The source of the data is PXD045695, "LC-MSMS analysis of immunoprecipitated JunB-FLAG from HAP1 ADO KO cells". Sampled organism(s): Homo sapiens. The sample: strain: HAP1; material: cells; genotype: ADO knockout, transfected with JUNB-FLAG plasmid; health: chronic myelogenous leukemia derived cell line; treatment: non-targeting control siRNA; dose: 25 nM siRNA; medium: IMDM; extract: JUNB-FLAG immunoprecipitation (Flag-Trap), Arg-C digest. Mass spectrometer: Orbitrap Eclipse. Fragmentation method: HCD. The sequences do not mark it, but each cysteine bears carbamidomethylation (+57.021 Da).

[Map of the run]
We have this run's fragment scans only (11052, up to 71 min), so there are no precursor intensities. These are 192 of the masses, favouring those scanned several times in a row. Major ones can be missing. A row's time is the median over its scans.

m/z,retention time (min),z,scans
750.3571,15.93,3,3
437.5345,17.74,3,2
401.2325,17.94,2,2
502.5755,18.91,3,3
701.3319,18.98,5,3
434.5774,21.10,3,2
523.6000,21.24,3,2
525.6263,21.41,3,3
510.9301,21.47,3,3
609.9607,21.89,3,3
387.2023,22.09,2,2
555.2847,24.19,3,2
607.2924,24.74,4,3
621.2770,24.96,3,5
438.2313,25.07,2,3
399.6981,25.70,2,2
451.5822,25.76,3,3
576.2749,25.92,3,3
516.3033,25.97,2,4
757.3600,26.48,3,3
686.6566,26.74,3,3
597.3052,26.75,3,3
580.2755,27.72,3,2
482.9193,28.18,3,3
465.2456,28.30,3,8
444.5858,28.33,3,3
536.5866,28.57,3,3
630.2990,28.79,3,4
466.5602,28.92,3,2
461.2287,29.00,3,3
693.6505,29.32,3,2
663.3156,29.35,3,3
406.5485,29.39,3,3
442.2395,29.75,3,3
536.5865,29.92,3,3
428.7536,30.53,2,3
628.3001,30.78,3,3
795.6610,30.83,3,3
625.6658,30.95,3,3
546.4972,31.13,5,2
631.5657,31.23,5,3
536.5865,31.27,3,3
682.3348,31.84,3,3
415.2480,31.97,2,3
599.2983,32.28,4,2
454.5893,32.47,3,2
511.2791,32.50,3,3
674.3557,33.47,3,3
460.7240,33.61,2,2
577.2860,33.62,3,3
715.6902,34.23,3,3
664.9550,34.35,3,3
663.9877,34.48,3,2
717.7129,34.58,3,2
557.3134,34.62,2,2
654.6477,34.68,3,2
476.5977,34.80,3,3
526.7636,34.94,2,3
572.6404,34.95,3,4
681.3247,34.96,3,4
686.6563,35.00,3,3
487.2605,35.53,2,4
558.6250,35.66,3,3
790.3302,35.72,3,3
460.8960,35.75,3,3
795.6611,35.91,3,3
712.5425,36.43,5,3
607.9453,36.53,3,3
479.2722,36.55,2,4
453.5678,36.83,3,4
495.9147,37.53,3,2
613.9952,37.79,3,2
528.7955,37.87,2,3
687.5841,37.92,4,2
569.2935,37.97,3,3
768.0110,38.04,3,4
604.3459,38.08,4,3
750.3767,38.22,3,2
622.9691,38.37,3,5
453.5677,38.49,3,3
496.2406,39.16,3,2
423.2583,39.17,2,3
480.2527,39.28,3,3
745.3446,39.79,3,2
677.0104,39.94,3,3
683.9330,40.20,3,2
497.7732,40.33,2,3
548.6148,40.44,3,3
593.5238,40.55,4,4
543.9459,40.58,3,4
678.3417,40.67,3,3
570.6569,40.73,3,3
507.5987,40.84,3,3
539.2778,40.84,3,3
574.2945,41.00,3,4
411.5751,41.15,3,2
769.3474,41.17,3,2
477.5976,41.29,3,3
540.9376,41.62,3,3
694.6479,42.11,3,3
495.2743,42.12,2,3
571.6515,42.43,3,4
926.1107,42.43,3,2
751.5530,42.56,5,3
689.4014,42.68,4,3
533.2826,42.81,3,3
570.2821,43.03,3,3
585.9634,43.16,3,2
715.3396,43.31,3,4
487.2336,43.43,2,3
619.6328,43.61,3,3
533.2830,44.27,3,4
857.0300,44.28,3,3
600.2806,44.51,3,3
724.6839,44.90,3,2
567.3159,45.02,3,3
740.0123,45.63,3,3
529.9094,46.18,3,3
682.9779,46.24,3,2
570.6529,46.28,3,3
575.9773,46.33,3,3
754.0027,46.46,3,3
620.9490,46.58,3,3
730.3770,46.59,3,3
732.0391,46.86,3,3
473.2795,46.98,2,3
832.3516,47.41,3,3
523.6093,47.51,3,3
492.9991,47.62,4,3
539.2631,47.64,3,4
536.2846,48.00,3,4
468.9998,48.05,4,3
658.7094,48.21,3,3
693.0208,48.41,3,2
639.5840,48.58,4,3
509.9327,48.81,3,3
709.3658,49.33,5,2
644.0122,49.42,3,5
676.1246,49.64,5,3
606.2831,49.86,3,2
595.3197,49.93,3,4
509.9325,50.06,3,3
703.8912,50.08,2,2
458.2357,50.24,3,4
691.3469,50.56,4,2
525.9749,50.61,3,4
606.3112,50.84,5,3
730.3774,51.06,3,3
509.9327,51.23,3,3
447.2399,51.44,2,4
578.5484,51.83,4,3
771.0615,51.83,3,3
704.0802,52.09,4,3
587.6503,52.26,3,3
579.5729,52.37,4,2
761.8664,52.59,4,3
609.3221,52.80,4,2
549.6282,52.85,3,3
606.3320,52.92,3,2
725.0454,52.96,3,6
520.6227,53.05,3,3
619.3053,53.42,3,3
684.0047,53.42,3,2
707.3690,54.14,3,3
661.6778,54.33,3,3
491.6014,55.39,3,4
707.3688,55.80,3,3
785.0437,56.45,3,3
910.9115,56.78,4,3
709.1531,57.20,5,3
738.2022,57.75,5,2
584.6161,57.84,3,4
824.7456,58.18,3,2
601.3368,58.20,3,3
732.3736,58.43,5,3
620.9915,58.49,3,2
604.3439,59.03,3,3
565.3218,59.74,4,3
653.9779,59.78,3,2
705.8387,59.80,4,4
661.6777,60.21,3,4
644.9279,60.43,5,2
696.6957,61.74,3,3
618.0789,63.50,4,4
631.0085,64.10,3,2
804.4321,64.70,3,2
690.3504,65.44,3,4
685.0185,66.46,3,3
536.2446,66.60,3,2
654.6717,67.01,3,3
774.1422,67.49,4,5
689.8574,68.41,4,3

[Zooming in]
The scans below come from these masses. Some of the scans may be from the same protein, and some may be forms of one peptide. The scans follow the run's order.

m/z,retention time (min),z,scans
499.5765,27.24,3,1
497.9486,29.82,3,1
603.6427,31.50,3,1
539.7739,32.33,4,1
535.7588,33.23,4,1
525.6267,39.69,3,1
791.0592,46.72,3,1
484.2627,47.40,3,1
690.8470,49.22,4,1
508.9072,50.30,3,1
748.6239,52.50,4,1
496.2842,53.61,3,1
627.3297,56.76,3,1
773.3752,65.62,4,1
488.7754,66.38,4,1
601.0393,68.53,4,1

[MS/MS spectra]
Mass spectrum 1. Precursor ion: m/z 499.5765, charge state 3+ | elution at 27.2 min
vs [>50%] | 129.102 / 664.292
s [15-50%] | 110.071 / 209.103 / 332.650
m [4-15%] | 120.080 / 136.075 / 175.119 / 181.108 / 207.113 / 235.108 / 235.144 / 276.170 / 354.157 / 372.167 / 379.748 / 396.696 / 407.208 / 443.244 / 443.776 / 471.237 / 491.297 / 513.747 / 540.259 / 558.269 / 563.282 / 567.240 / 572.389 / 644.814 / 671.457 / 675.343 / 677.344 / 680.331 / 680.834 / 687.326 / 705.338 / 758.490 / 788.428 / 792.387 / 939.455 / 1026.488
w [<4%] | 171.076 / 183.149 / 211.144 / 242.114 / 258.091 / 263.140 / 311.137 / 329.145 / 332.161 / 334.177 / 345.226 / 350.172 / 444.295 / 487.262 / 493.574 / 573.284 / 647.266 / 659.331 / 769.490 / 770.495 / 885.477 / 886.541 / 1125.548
Peak annotations: 110.071 (imm H) | 120.080 (imm F) | 136.075 (imm Y) | 175.119 (y1) | 181.108 (a2) | 207.113 (int(AY-CO)) | 209.103 (b2) | 235.108 (int(AY)) | 235.144 (int(YV-CO)) | 258.091 (int(PC)) | 263.140 (int(YV)) | 276.170 (y2) | 332.161 (int(YVS-H2O)) | 332.650 (y5^2+) | 334.177 (int(AYV)) | 350.172 (int(YVS)) | 354.157 (b3-H2O) | 372.167 (b3) | 396.696 (y6^2+) | 407.208 (y3) | 443.244 (a4) | 471.237 (b4) | 493.574 (p-H2O^3+) | 513.747 (y8^2+) | 540.259 (b5-H2O) | 558.269 (b5) | 563.282 (y9^2+) | 567.240 (y4) | 644.814 (y10^2+) | 647.266 (y5-NH3) | 664.292 (y5) | 677.344 (a6) | 680.331 (y11^2+) | 680.834 (y11^2+ M+1) | 687.326 (b6-H2O) | 705.338 (b6) | 792.387 (y6) | 939.455 (y7) | 1026.488 (y8) | 1125.548 (y9)
Match: HAYVSFKPCMTR
Assignment confidence: almost certain
Lower-ranked matches: n/a
From: E3 ubiquitin-protein ligase Praja-2 (PJA2, O43164)

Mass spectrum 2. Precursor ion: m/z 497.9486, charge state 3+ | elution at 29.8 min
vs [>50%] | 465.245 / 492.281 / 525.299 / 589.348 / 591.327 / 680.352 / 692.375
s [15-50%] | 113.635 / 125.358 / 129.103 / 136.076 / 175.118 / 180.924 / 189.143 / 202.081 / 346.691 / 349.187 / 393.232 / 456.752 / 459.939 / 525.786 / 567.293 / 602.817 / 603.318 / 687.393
Peak annotations: 175.118 (y1) | 202.081 (b2) | 346.691 (y7^2+) | 349.187 (y3) | 393.232 (y11^3+) | 459.939 (y13^3+) | 492.281 (p-NH3^3+) | 525.299 (y10^2+) | 589.348 (y11^2+) | 591.327 (y6) | 687.393 (b6) | 692.375 (y7)
Match: NSLKMLLTGGKSSR
Assignment confidence: almost certain
Lower-ranked matches: n/a
From: Protein TANC2 (TANC2, Q9HCD6)

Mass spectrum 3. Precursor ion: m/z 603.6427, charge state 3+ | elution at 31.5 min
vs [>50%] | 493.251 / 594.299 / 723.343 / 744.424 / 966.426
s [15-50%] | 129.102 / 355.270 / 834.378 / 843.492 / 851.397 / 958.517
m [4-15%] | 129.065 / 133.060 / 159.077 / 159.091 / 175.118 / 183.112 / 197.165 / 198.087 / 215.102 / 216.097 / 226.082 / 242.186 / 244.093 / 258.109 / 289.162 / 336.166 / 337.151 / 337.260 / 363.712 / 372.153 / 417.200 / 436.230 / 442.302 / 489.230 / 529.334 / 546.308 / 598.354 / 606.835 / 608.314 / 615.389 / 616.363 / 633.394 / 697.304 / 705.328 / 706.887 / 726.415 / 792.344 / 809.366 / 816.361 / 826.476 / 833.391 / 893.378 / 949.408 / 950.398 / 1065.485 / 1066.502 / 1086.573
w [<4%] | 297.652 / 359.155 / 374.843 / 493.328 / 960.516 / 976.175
Peak annotations: 159.077 (int(TG)) | 175.118 (y1) | 198.087 (int(SQ-H2O)) | 215.102 (int(VD)) | 216.097 (int(SQ)) | 242.186 (b2) | 244.093 (int(DQ)) | 258.109 (int(QE)) | 289.162 (y2) | 297.652 (y5^2+) | 337.260 (b3-H2O) | 355.270 (b3) | 359.155 (int(QET)) | 363.712 (b7-H2O^2+) | 417.200 (y7-H2O^2+) | 436.230 (y3) | 442.302 (b4) | 493.251 (y4) | 529.334 (b5) | 594.299 (y5) | 598.354 (b6-H2O) | 608.314 (b11^2+) | 616.363 (b6) | 705.328 (y6-H2O) | 723.343 (y6) | 726.415 (b7-H2O) | 744.424 (b7) | 833.391 (y7-H2O) | 834.378 (y7-NH3) | 843.492 (b8) | 851.397 (y7) | 949.408 (y8-NH3) | 958.517 (b9) | 966.426 (y8) | 1065.485 (y9) | 1086.573 (b10)
Match: KLISSSQVDQETGFNR
Assignment confidence: almost certain
Lower-ranked matches: n/a
From: E3 ubiquitin-protein ligase Praja-2 (PJA2, O43164)

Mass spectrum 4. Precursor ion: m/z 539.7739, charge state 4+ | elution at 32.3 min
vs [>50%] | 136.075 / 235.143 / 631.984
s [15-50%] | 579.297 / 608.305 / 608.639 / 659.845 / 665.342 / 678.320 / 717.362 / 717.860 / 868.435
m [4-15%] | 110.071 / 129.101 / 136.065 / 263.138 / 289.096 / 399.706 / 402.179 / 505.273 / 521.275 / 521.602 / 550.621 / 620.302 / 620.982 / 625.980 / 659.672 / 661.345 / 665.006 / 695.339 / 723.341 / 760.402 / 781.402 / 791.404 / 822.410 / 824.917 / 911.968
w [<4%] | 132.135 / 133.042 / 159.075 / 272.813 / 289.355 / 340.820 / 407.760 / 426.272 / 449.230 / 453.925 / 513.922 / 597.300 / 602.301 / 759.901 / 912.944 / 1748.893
Peak annotations: 136.075 (imm Y) | 159.075 (int(AS)) | 235.143 (a2) | 263.138 (b2) | 505.273 (y5) | 521.275 (y14^3+) | 579.297 (y16^3+) | 602.301 (y6-H2O) | 608.305 (y17^3+) | 608.639 (y17^3+ M+1) | 620.302 (y6) | 631.984 (y18^3+) | 659.845 (y12^2+) | 665.006 (y19^3+) | 665.342 (y19^3+ M+1) | 717.362 (y13^2+) | 717.860 (y13^2+ M+1) | 759.901 (b14-H2O^2+) | 760.402 (b14-H2O^2+ M+1) | 781.402 (y14^2+) | 824.917 (y15^2+) | 868.435 (y16^2+) | 911.968 (y17^2+)
Match: YVASSSKDGSVRIWDTTAGR
Assignment confidence: almost certain
Lower-ranked matches: n/a
From: Notchless protein homolog 1 (NLE1, Q9NVX2)

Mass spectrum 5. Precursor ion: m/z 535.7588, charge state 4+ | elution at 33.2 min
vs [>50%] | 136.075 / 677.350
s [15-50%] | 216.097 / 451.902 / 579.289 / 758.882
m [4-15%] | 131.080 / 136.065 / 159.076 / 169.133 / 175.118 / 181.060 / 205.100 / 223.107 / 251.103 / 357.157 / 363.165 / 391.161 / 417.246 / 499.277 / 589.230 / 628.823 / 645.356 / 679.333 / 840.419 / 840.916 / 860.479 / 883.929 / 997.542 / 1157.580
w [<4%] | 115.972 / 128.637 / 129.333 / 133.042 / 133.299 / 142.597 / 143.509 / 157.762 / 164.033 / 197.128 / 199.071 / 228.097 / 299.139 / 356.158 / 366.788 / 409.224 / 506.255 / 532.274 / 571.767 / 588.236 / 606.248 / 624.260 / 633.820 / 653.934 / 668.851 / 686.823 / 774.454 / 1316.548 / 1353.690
Peak annotations: 131.080 (int(SA-CO)) | 133.042 (imm C(cam)) | 136.075 (imm Y) | 159.076 (int(SA)) | 169.133 (int(PV-CO)) | 175.118 (y1) | 197.128 (int(PV)) | 199.071 (b2-NH3) | 216.097 (b2) | 223.107 (int(SY-CO)) | 251.103 (int(SY)) | 356.158 (b4-H2O) | 357.157 (int(PVC)) | 417.246 (y3) | 451.902 (y11^3+) | 499.277 (y8^2+) | 506.255 (y12^3+) | 532.274 (y4) | 579.289 (y9^2+) | 606.248 (b6-H2O) | 624.260 (b6) | 628.823 (y10^2+) | 645.356 (y5) | 677.350 (y11^2+) | 758.882 (y12^2+) | 840.419 (y13^2+) | 840.916 (y13^2+ M+1) | 860.479 (y7) | 883.929 (y14^2+) | 997.542 (y8) | 1157.580 (y9) | 1353.690 (y11)
Match: SQSASYYPVCHSKLDLER
Assignment confidence: almost certain
Lower-ranked matches: n/a
From: Protein TANC2 (TANC2, Q9HCD6)

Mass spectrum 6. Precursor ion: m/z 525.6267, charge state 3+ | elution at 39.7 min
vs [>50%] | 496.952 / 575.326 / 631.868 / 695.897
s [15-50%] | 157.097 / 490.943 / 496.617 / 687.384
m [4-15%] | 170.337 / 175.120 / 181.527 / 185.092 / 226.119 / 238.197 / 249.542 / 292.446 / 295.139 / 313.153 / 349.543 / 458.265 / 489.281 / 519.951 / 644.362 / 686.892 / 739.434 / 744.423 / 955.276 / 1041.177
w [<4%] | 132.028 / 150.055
Peak annotations: 157.097 (a2) | 175.120 (y1) | 185.092 (b2) | 226.119 (int(PQ)) | 295.139 (b3-H2O) | 313.153 (b3) | 489.281 (y7^2+) | 496.617 (y12^3+) | 496.952 (y12^3+ M+1) | 519.951 (p-NH3^3+) | 575.326 (y9^2+) | 631.868 (y10^2+) | 686.892 (y11-H2O^2+) | 687.384 (y11-NH3^2+) | 695.897 (y11^2+) | 744.423 (y12^2+)
Match: SPQLTAYREQLLR
Assignment confidence: almost certain
Lower-ranked matches: n/a
From: Protein TANC2 (TANC2, Q9HCD6)

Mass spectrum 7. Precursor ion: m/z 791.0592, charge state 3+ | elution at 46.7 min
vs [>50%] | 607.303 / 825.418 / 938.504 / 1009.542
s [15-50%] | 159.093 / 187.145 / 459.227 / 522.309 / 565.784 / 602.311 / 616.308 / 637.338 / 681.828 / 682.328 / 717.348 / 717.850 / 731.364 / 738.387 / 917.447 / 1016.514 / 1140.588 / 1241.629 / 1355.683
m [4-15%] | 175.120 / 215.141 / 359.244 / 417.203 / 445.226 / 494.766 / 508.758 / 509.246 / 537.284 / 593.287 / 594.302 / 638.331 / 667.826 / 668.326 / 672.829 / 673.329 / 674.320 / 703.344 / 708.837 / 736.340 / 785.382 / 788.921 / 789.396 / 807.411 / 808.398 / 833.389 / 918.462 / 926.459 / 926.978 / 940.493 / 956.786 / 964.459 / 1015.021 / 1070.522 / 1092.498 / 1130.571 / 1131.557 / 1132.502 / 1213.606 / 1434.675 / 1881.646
Peak annotations: 159.093 (imm W) | 175.120 (y1) | 187.145 (a2) | 215.141 (b2) | 359.244 (y3) | 417.203 (int(LSTD)) | 459.227 (b8^2+) | 508.758 (b9^2+) | 522.309 (y4) | 537.284 (b5) | 565.784 (b10^2+) | 594.302 (b6) | 607.303 (b11-H2O^2+) | 616.308 (b11^2+) | 637.338 (y5) | 672.829 (b12-H2O^2+) | 673.329 (b12-H2O^2+ M+1) | 681.828 (b12^2+) | 682.328 (b12^2+ M+1) | 708.837 (b13-NH3^2+) | 717.348 (b13^2+) | 717.850 (b13^2+ M+1) | 731.364 (b7) | 738.387 (y6) | 807.411 (y7-H2O) | 808.398 (y7-NH3) | 825.418 (y7) | 917.447 (b8) | 938.504 (y8) | 1009.542 (y9) | 1016.514 (b9) | 1070.522 (y19-NH3^2+) | 1130.571 (b10) | 1140.588 (y10) | 1213.606 (b11-H2O) | 1241.629 (y11) | 1355.683 (y12)
Match: TLQGHGHWVNTMALSTDYALR
Assignment confidence: almost certain
Lower-ranked matches: n/a
From: Notchless protein homolog 1 (NLE1, Q9NVX2)

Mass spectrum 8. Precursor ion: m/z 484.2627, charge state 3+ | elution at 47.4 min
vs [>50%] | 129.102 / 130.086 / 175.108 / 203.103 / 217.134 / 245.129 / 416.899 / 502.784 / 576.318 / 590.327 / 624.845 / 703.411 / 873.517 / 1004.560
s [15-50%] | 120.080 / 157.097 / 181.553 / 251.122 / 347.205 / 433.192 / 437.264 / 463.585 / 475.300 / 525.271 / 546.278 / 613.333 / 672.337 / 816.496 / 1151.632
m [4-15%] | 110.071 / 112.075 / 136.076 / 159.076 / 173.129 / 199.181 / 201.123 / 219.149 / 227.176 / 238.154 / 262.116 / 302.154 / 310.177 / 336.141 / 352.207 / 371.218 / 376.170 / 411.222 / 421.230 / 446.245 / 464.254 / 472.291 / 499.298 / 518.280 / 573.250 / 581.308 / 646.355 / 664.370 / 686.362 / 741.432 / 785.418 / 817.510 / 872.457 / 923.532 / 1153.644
Peak annotations: 120.080 (imm F) | 175.108 (a2) | 199.181 (int(II-CO)) | 203.103 (b2) | 217.134 (int(PF-CO)) | 227.176 (int(II)) | 238.154 (y4^2+) | 245.129 (int(PF)) | 302.154 (int(MGI)) | 336.141 (int(FMG)) | 347.205 (y3) | 352.207 (y6^2+) | 376.170 (int(PFM)) | 416.899 (y11^3+) | 433.192 (int(PFMG)) | 437.264 (y8^2+) | 475.300 (y4) | 502.784 (y9^2+) | 546.278 (int(PFMGI)) | 576.318 (y10^2+) | 590.327 (y5) | 624.845 (y11^2+) | 703.411 (y6) | 816.496 (y7) | 873.517 (y8) | 1004.560 (y9) | 1151.632 (y10)
Match: TTPFMGIIDKTAR
Assignment confidence: almost certain
Lower-ranked matches: n/a
From: Protein TANC2 (TANC2, Q9HCD6)

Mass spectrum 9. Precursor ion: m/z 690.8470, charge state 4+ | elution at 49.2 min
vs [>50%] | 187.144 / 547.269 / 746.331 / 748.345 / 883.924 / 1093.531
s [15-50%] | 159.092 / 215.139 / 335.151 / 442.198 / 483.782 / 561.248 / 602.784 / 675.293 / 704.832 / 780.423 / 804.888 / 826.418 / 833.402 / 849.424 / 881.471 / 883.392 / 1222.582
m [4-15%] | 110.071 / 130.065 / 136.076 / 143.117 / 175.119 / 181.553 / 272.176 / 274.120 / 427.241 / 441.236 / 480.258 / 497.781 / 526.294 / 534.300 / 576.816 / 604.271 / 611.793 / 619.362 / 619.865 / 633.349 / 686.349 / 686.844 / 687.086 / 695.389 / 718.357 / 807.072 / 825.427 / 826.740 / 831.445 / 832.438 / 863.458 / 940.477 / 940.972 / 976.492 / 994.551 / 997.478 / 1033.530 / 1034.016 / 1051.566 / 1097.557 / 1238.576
Peak annotations: 110.071 (imm H) | 159.092 (imm W) | 175.119 (y1) | 187.144 (a2) | 215.139 (b2) | 274.120 (int(SW)) | 335.151 (y2) | 441.236 (b8^2+) | 442.198 (y7^2+) | 480.258 (b5) | 497.781 (b9^2+) | 547.269 (y9^2+) | 561.248 (y4) | 576.816 (b11^2+) | 602.784 (y10-H2O^2+) | 611.793 (y10^2+) | 675.293 (y5) | 686.349 (p-H2O^4+) | 695.389 (b7) | 704.832 (y11^2+) | 746.331 (y6) | 748.345 (y12^2+) | 804.888 (y13^2+) | 825.427 (b15-H2O^2+) | 833.402 (y14^2+) | 849.424 (y22^3+) | 863.458 (b8-H2O) | 881.471 (b8) | 883.392 (y7) | 883.924 (y15^2+) | 940.477 (y16^2+) | 940.972 (y16^2+ M+1) | 994.551 (b9) | 1093.531 (y9) | 1097.557 (y18^2+) | 1222.582 (y10)
Match: TLAGHSKWITGLSWEPLHANPECR
Assignment confidence: almost certain
Lower-ranked matches: n/a
From: Notchless protein homolog 1 (NLE1, Q9NVX2)

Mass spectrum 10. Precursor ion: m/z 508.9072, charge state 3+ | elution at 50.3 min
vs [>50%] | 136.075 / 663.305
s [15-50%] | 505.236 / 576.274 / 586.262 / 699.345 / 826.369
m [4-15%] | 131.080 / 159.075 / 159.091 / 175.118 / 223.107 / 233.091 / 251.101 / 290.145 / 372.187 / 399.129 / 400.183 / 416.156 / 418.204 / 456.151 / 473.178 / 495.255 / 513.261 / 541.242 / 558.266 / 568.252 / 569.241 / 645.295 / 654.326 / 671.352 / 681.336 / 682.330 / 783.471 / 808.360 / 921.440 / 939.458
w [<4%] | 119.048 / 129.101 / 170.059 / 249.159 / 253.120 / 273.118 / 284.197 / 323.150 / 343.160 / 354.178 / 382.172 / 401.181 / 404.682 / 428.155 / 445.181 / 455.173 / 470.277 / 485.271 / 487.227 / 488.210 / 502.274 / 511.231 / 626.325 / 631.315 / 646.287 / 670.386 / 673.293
Peak annotations: 131.080 (int(SA-CO)) | 136.075 (imm Y) | 159.075 (int(SA)) | 159.091 (imm W) | 175.118 (y1) | 223.107 (int(YS-CO)) | 233.091 (int(YS-H2O)) | 251.101 (int(YS)) | 253.120 (y4^2+) | 273.118 (y2-NH3) | 284.197 (int(GLL)) | 290.145 (y2) | 323.150 (y6-H2O^2+) | 343.160 (int(GDGL)) | 401.181 (y3-NH3) | 404.682 (y7-H2O^2+) | 416.156 (b4) | 418.204 (y3) | 445.181 (a5) | 473.178 (b5) | 487.227 (y4-H2O) | 488.210 (y4-NH3) | 505.236 (y4) | 558.266 (y5-H2O) | 568.252 (b6-H2O) | 576.274 (y5) | 586.262 (b6) | 645.295 (y6-H2O) | 663.305 (y6) | 671.352 (a7) | 681.336 (b7-H2O) | 699.345 (b7) | 808.360 (y7-H2O) | 826.369 (y7) | 921.440 (y8-H2O) | 939.458 (y8)
Match: WGGDGLLYSASQDR
Assignment confidence: almost certain
Lower-ranked matches: n/a
From: Notchless protein homolog 1 (NLE1, Q9NVX2)

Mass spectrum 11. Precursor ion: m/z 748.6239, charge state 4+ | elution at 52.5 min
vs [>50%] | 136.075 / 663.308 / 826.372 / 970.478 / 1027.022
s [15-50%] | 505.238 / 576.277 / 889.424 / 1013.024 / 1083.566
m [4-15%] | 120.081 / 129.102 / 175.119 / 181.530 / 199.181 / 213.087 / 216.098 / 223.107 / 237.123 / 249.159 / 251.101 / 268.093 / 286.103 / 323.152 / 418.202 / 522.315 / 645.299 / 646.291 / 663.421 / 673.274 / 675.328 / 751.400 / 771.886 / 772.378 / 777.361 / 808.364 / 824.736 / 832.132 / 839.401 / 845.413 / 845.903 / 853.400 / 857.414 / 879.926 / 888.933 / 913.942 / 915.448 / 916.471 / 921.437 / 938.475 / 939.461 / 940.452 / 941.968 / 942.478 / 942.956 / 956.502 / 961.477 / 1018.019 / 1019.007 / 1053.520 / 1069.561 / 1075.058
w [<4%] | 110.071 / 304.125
Relative to scan 10, this peptide measures about 1466.77 Da heavier. Recurring here: scan 10's y1, y3, y4, y5, y6, y7 and y8.
Peak annotations: 110.071 (imm H) | 136.075 (imm Y) | 175.119 (y1) | 199.181 (a2) | 216.098 (int(QS)) | 323.152 (y6-H2O^2+) | 418.202 (y3) | 505.238 (y4) | 576.277 (y5) | 645.299 (y6-H2O) | 663.308 (y6) | 808.364 (y7-H2O) | 826.372 (y7) | 888.933 (y16-NH3^2+) | 939.461 (y8) | 941.968 (b17^2+) | 942.478 (b17^2+ M+1) | 961.477 (b18-H2O^2+) | 970.478 (b18^2+) | 1018.019 (b19-H2O^2+) | 1027.022 (b19^2+) | 1075.058 (b20-NH3^2+) | 1083.566 (b20^2+)
Match: ILTGHTQSVTCLRWGGDGLLYSASQDR
Assignment confidence: highly likely
Lower-ranked matches: n/a
From: Notchless protein homolog 1 (NLE1, Q9NVX2)

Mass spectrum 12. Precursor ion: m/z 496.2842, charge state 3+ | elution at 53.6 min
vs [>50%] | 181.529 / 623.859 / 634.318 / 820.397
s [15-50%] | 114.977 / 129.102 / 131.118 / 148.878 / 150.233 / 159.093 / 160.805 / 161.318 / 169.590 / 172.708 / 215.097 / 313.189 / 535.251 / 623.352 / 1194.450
Peak annotations: 159.093 (imm W) | 313.189 (b3) | 535.251 (y5) | 623.352 (y11^2+) | 623.859 (y11^2+ M+1) | 634.318 (y6) | 820.397 (y7)
Match: IQALLKWVSDSAR
Assignment confidence: highly likely
Lower-ranked matches: n/a
From: Dual E2 ubiquitin-conjugating enzyme/E3 ubiquitin-protein ligase BIRC6 (BIRC6, Q9NR09)

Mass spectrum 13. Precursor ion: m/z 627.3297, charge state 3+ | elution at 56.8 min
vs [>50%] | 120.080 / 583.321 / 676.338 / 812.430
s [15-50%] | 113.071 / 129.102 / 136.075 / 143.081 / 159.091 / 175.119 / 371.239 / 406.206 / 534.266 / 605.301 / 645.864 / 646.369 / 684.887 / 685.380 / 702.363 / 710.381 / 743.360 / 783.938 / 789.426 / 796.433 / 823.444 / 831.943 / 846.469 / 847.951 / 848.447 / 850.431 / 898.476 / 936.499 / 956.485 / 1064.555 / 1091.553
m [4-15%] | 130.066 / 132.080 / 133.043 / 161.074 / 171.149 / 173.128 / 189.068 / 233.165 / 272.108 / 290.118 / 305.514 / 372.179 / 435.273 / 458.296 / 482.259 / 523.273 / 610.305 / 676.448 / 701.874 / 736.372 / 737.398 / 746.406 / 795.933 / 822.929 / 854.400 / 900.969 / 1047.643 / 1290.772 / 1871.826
Peak annotations: 120.080 (imm F) | 161.074 (a2) | 175.119 (y1) | 189.068 (b2) | 272.108 (b3-H2O) | 290.118 (b3) | 406.206 (y4) | 534.266 (y5) | 605.301 (y6) | 676.338 (y7) | 737.398 (y14-H2O^2+) | 746.406 (y14^2+) | 789.426 (y8) | 795.933 (y15^2+) | 796.433 (y15^2+ M+1) | 846.469 (y16^2+) | 936.499 (y9) | 1064.555 (y10) | 1091.553 (b10)
Match: GMTVEGLKQFIAAQGSSR
Assignment confidence: almost certain
Lower-ranked matches: n/a
From: Bifunctional glutamate/proline--tRNA ligase (EPRS1, P07814)

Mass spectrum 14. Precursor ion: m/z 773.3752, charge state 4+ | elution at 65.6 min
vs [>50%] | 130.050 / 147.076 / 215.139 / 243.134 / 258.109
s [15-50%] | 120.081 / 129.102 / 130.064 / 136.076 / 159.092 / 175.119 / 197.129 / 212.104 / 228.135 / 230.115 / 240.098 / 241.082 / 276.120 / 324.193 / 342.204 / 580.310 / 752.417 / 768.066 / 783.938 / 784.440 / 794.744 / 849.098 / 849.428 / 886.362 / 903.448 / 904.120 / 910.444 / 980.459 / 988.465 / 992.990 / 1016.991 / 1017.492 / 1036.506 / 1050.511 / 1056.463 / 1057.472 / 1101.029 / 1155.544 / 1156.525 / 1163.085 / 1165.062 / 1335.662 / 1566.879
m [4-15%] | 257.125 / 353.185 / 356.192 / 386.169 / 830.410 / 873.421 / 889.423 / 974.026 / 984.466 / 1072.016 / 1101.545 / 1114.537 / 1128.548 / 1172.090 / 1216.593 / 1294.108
Peak annotations: 130.050 (y1-NH3) | 136.076 (imm Y) | 147.076 (y1) | 159.092 (imm W) | 215.139 (a2) | 243.134 (b2) | 258.109 (y2-H2O) | 276.120 (y2) | 324.193 (b3-H2O) | 342.204 (b3) | 356.192 (int(VQQ)) | 386.169 (y3-H2O) | 580.310 (b5-H2O) | 1072.016 (b18^2+) | 1128.548 (b19^2+) | 1163.085 (b20-H2O^2+) | 1172.090 (b20^2+) | 1335.662 (b23-NH3^2+)
Match: EIVQQLIDEYHAATRPDYISWGTQEQ
Assignment confidence: highly likely
Lower-ranked matches: n/a
From: Tubulin gamma-1 chain (TUBG1, P23258)

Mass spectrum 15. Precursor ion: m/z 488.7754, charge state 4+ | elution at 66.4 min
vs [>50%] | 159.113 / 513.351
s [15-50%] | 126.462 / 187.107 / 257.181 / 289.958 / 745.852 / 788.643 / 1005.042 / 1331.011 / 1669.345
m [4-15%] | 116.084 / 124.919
Peak annotations: 159.113 (a2) | 187.107 (b2) | 257.181 (y4^2+) | 513.351 (y4)
Match: SVATLLMHMLQVDPLKR
Assignment confidence: about even
Lower-ranked matches: n/a
From: 5'-AMP-activated protein kinase catalytic subunit alpha-2 (PRKAA2, P54646), if the peptide is right

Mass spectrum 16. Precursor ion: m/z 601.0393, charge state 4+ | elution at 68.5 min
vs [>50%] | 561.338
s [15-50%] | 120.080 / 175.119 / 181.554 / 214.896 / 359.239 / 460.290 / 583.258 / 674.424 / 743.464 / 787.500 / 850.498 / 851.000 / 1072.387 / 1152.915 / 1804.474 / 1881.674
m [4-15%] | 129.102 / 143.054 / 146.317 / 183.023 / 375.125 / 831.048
Peak annotations: 120.080 (imm F) | 175.119 (y1) | 359.239 (y3) | 460.290 (y4) | 561.338 (y5) | 583.258 (b10^2+) | 674.424 (y6) | 787.500 (y7)
Match: LGSHTMDFFEMCASLITTLAR
Assignment confidence: highly likely
Lower-ranked matches: n/a
From: 5'-AMP-activated protein kinase catalytic subunit alpha-2 (PRKAA2, P54646)

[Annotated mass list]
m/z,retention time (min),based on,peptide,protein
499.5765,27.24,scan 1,HAYVSFKPCMTR,PJA2
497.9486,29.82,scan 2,NSLKMLLTGGKSSR,TANC2
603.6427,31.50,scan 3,KLISSSQVDQETGFNR,PJA2
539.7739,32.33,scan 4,YVASSSKDGSVRIWDTTAGR,NLE1
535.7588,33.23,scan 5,SQSASYYPVCHSKLDLER,TANC2
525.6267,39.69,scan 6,SPQLTAYREQLLR,TANC2
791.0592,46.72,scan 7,TLQGHGHWVNTMALSTDYALR,NLE1
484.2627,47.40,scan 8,TTPFMGIIDKTAR,TANC2
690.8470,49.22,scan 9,TLAGHSKWITGLSWEPLHANPECR,NLE1
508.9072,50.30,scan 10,WGGDGLLYSASQDR,NLE1
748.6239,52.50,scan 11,ILTGHTQSVTCLRWGGDGLLYSASQDR,NLE1
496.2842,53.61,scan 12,IQALLKWVSDSAR,BIRC6
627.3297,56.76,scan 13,GMTVEGLKQFIAAQGSSR,EPRS1
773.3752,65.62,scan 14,EIVQQLIDEYHAATRPDYISWGTQEQ,TUBG1
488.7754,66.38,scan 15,SVATLLMHMLQVDPLKR (uncertain),"PRKAA2, if the peptide is right"
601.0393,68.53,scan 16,LGSHTMDFFEMCASLITTLAR,PRKAA2

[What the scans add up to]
- Scans 1 and 3: 2 peptides of E3 ubiquitin-protein ligase Praja-2 (PJA2, O43164). These scans cover residues 40-51 and 320-335 of its 708 residues.
- Scans 2, 5, 6 and 8: 4 peptides of Protein TANC2 (TANC2, Q9HCD6). These scans cover residues 4-17, 482-494, 1720-1737 and 1842-1854 of its 1990 residues.
- Scans 4, 7, 9, 10 and 11: 5 peptides of Notchless protein homolog 1 (NLE1, Q9NVX2). These scans cover residues 194-237, 241-267 and 282-302 of its 485 residues.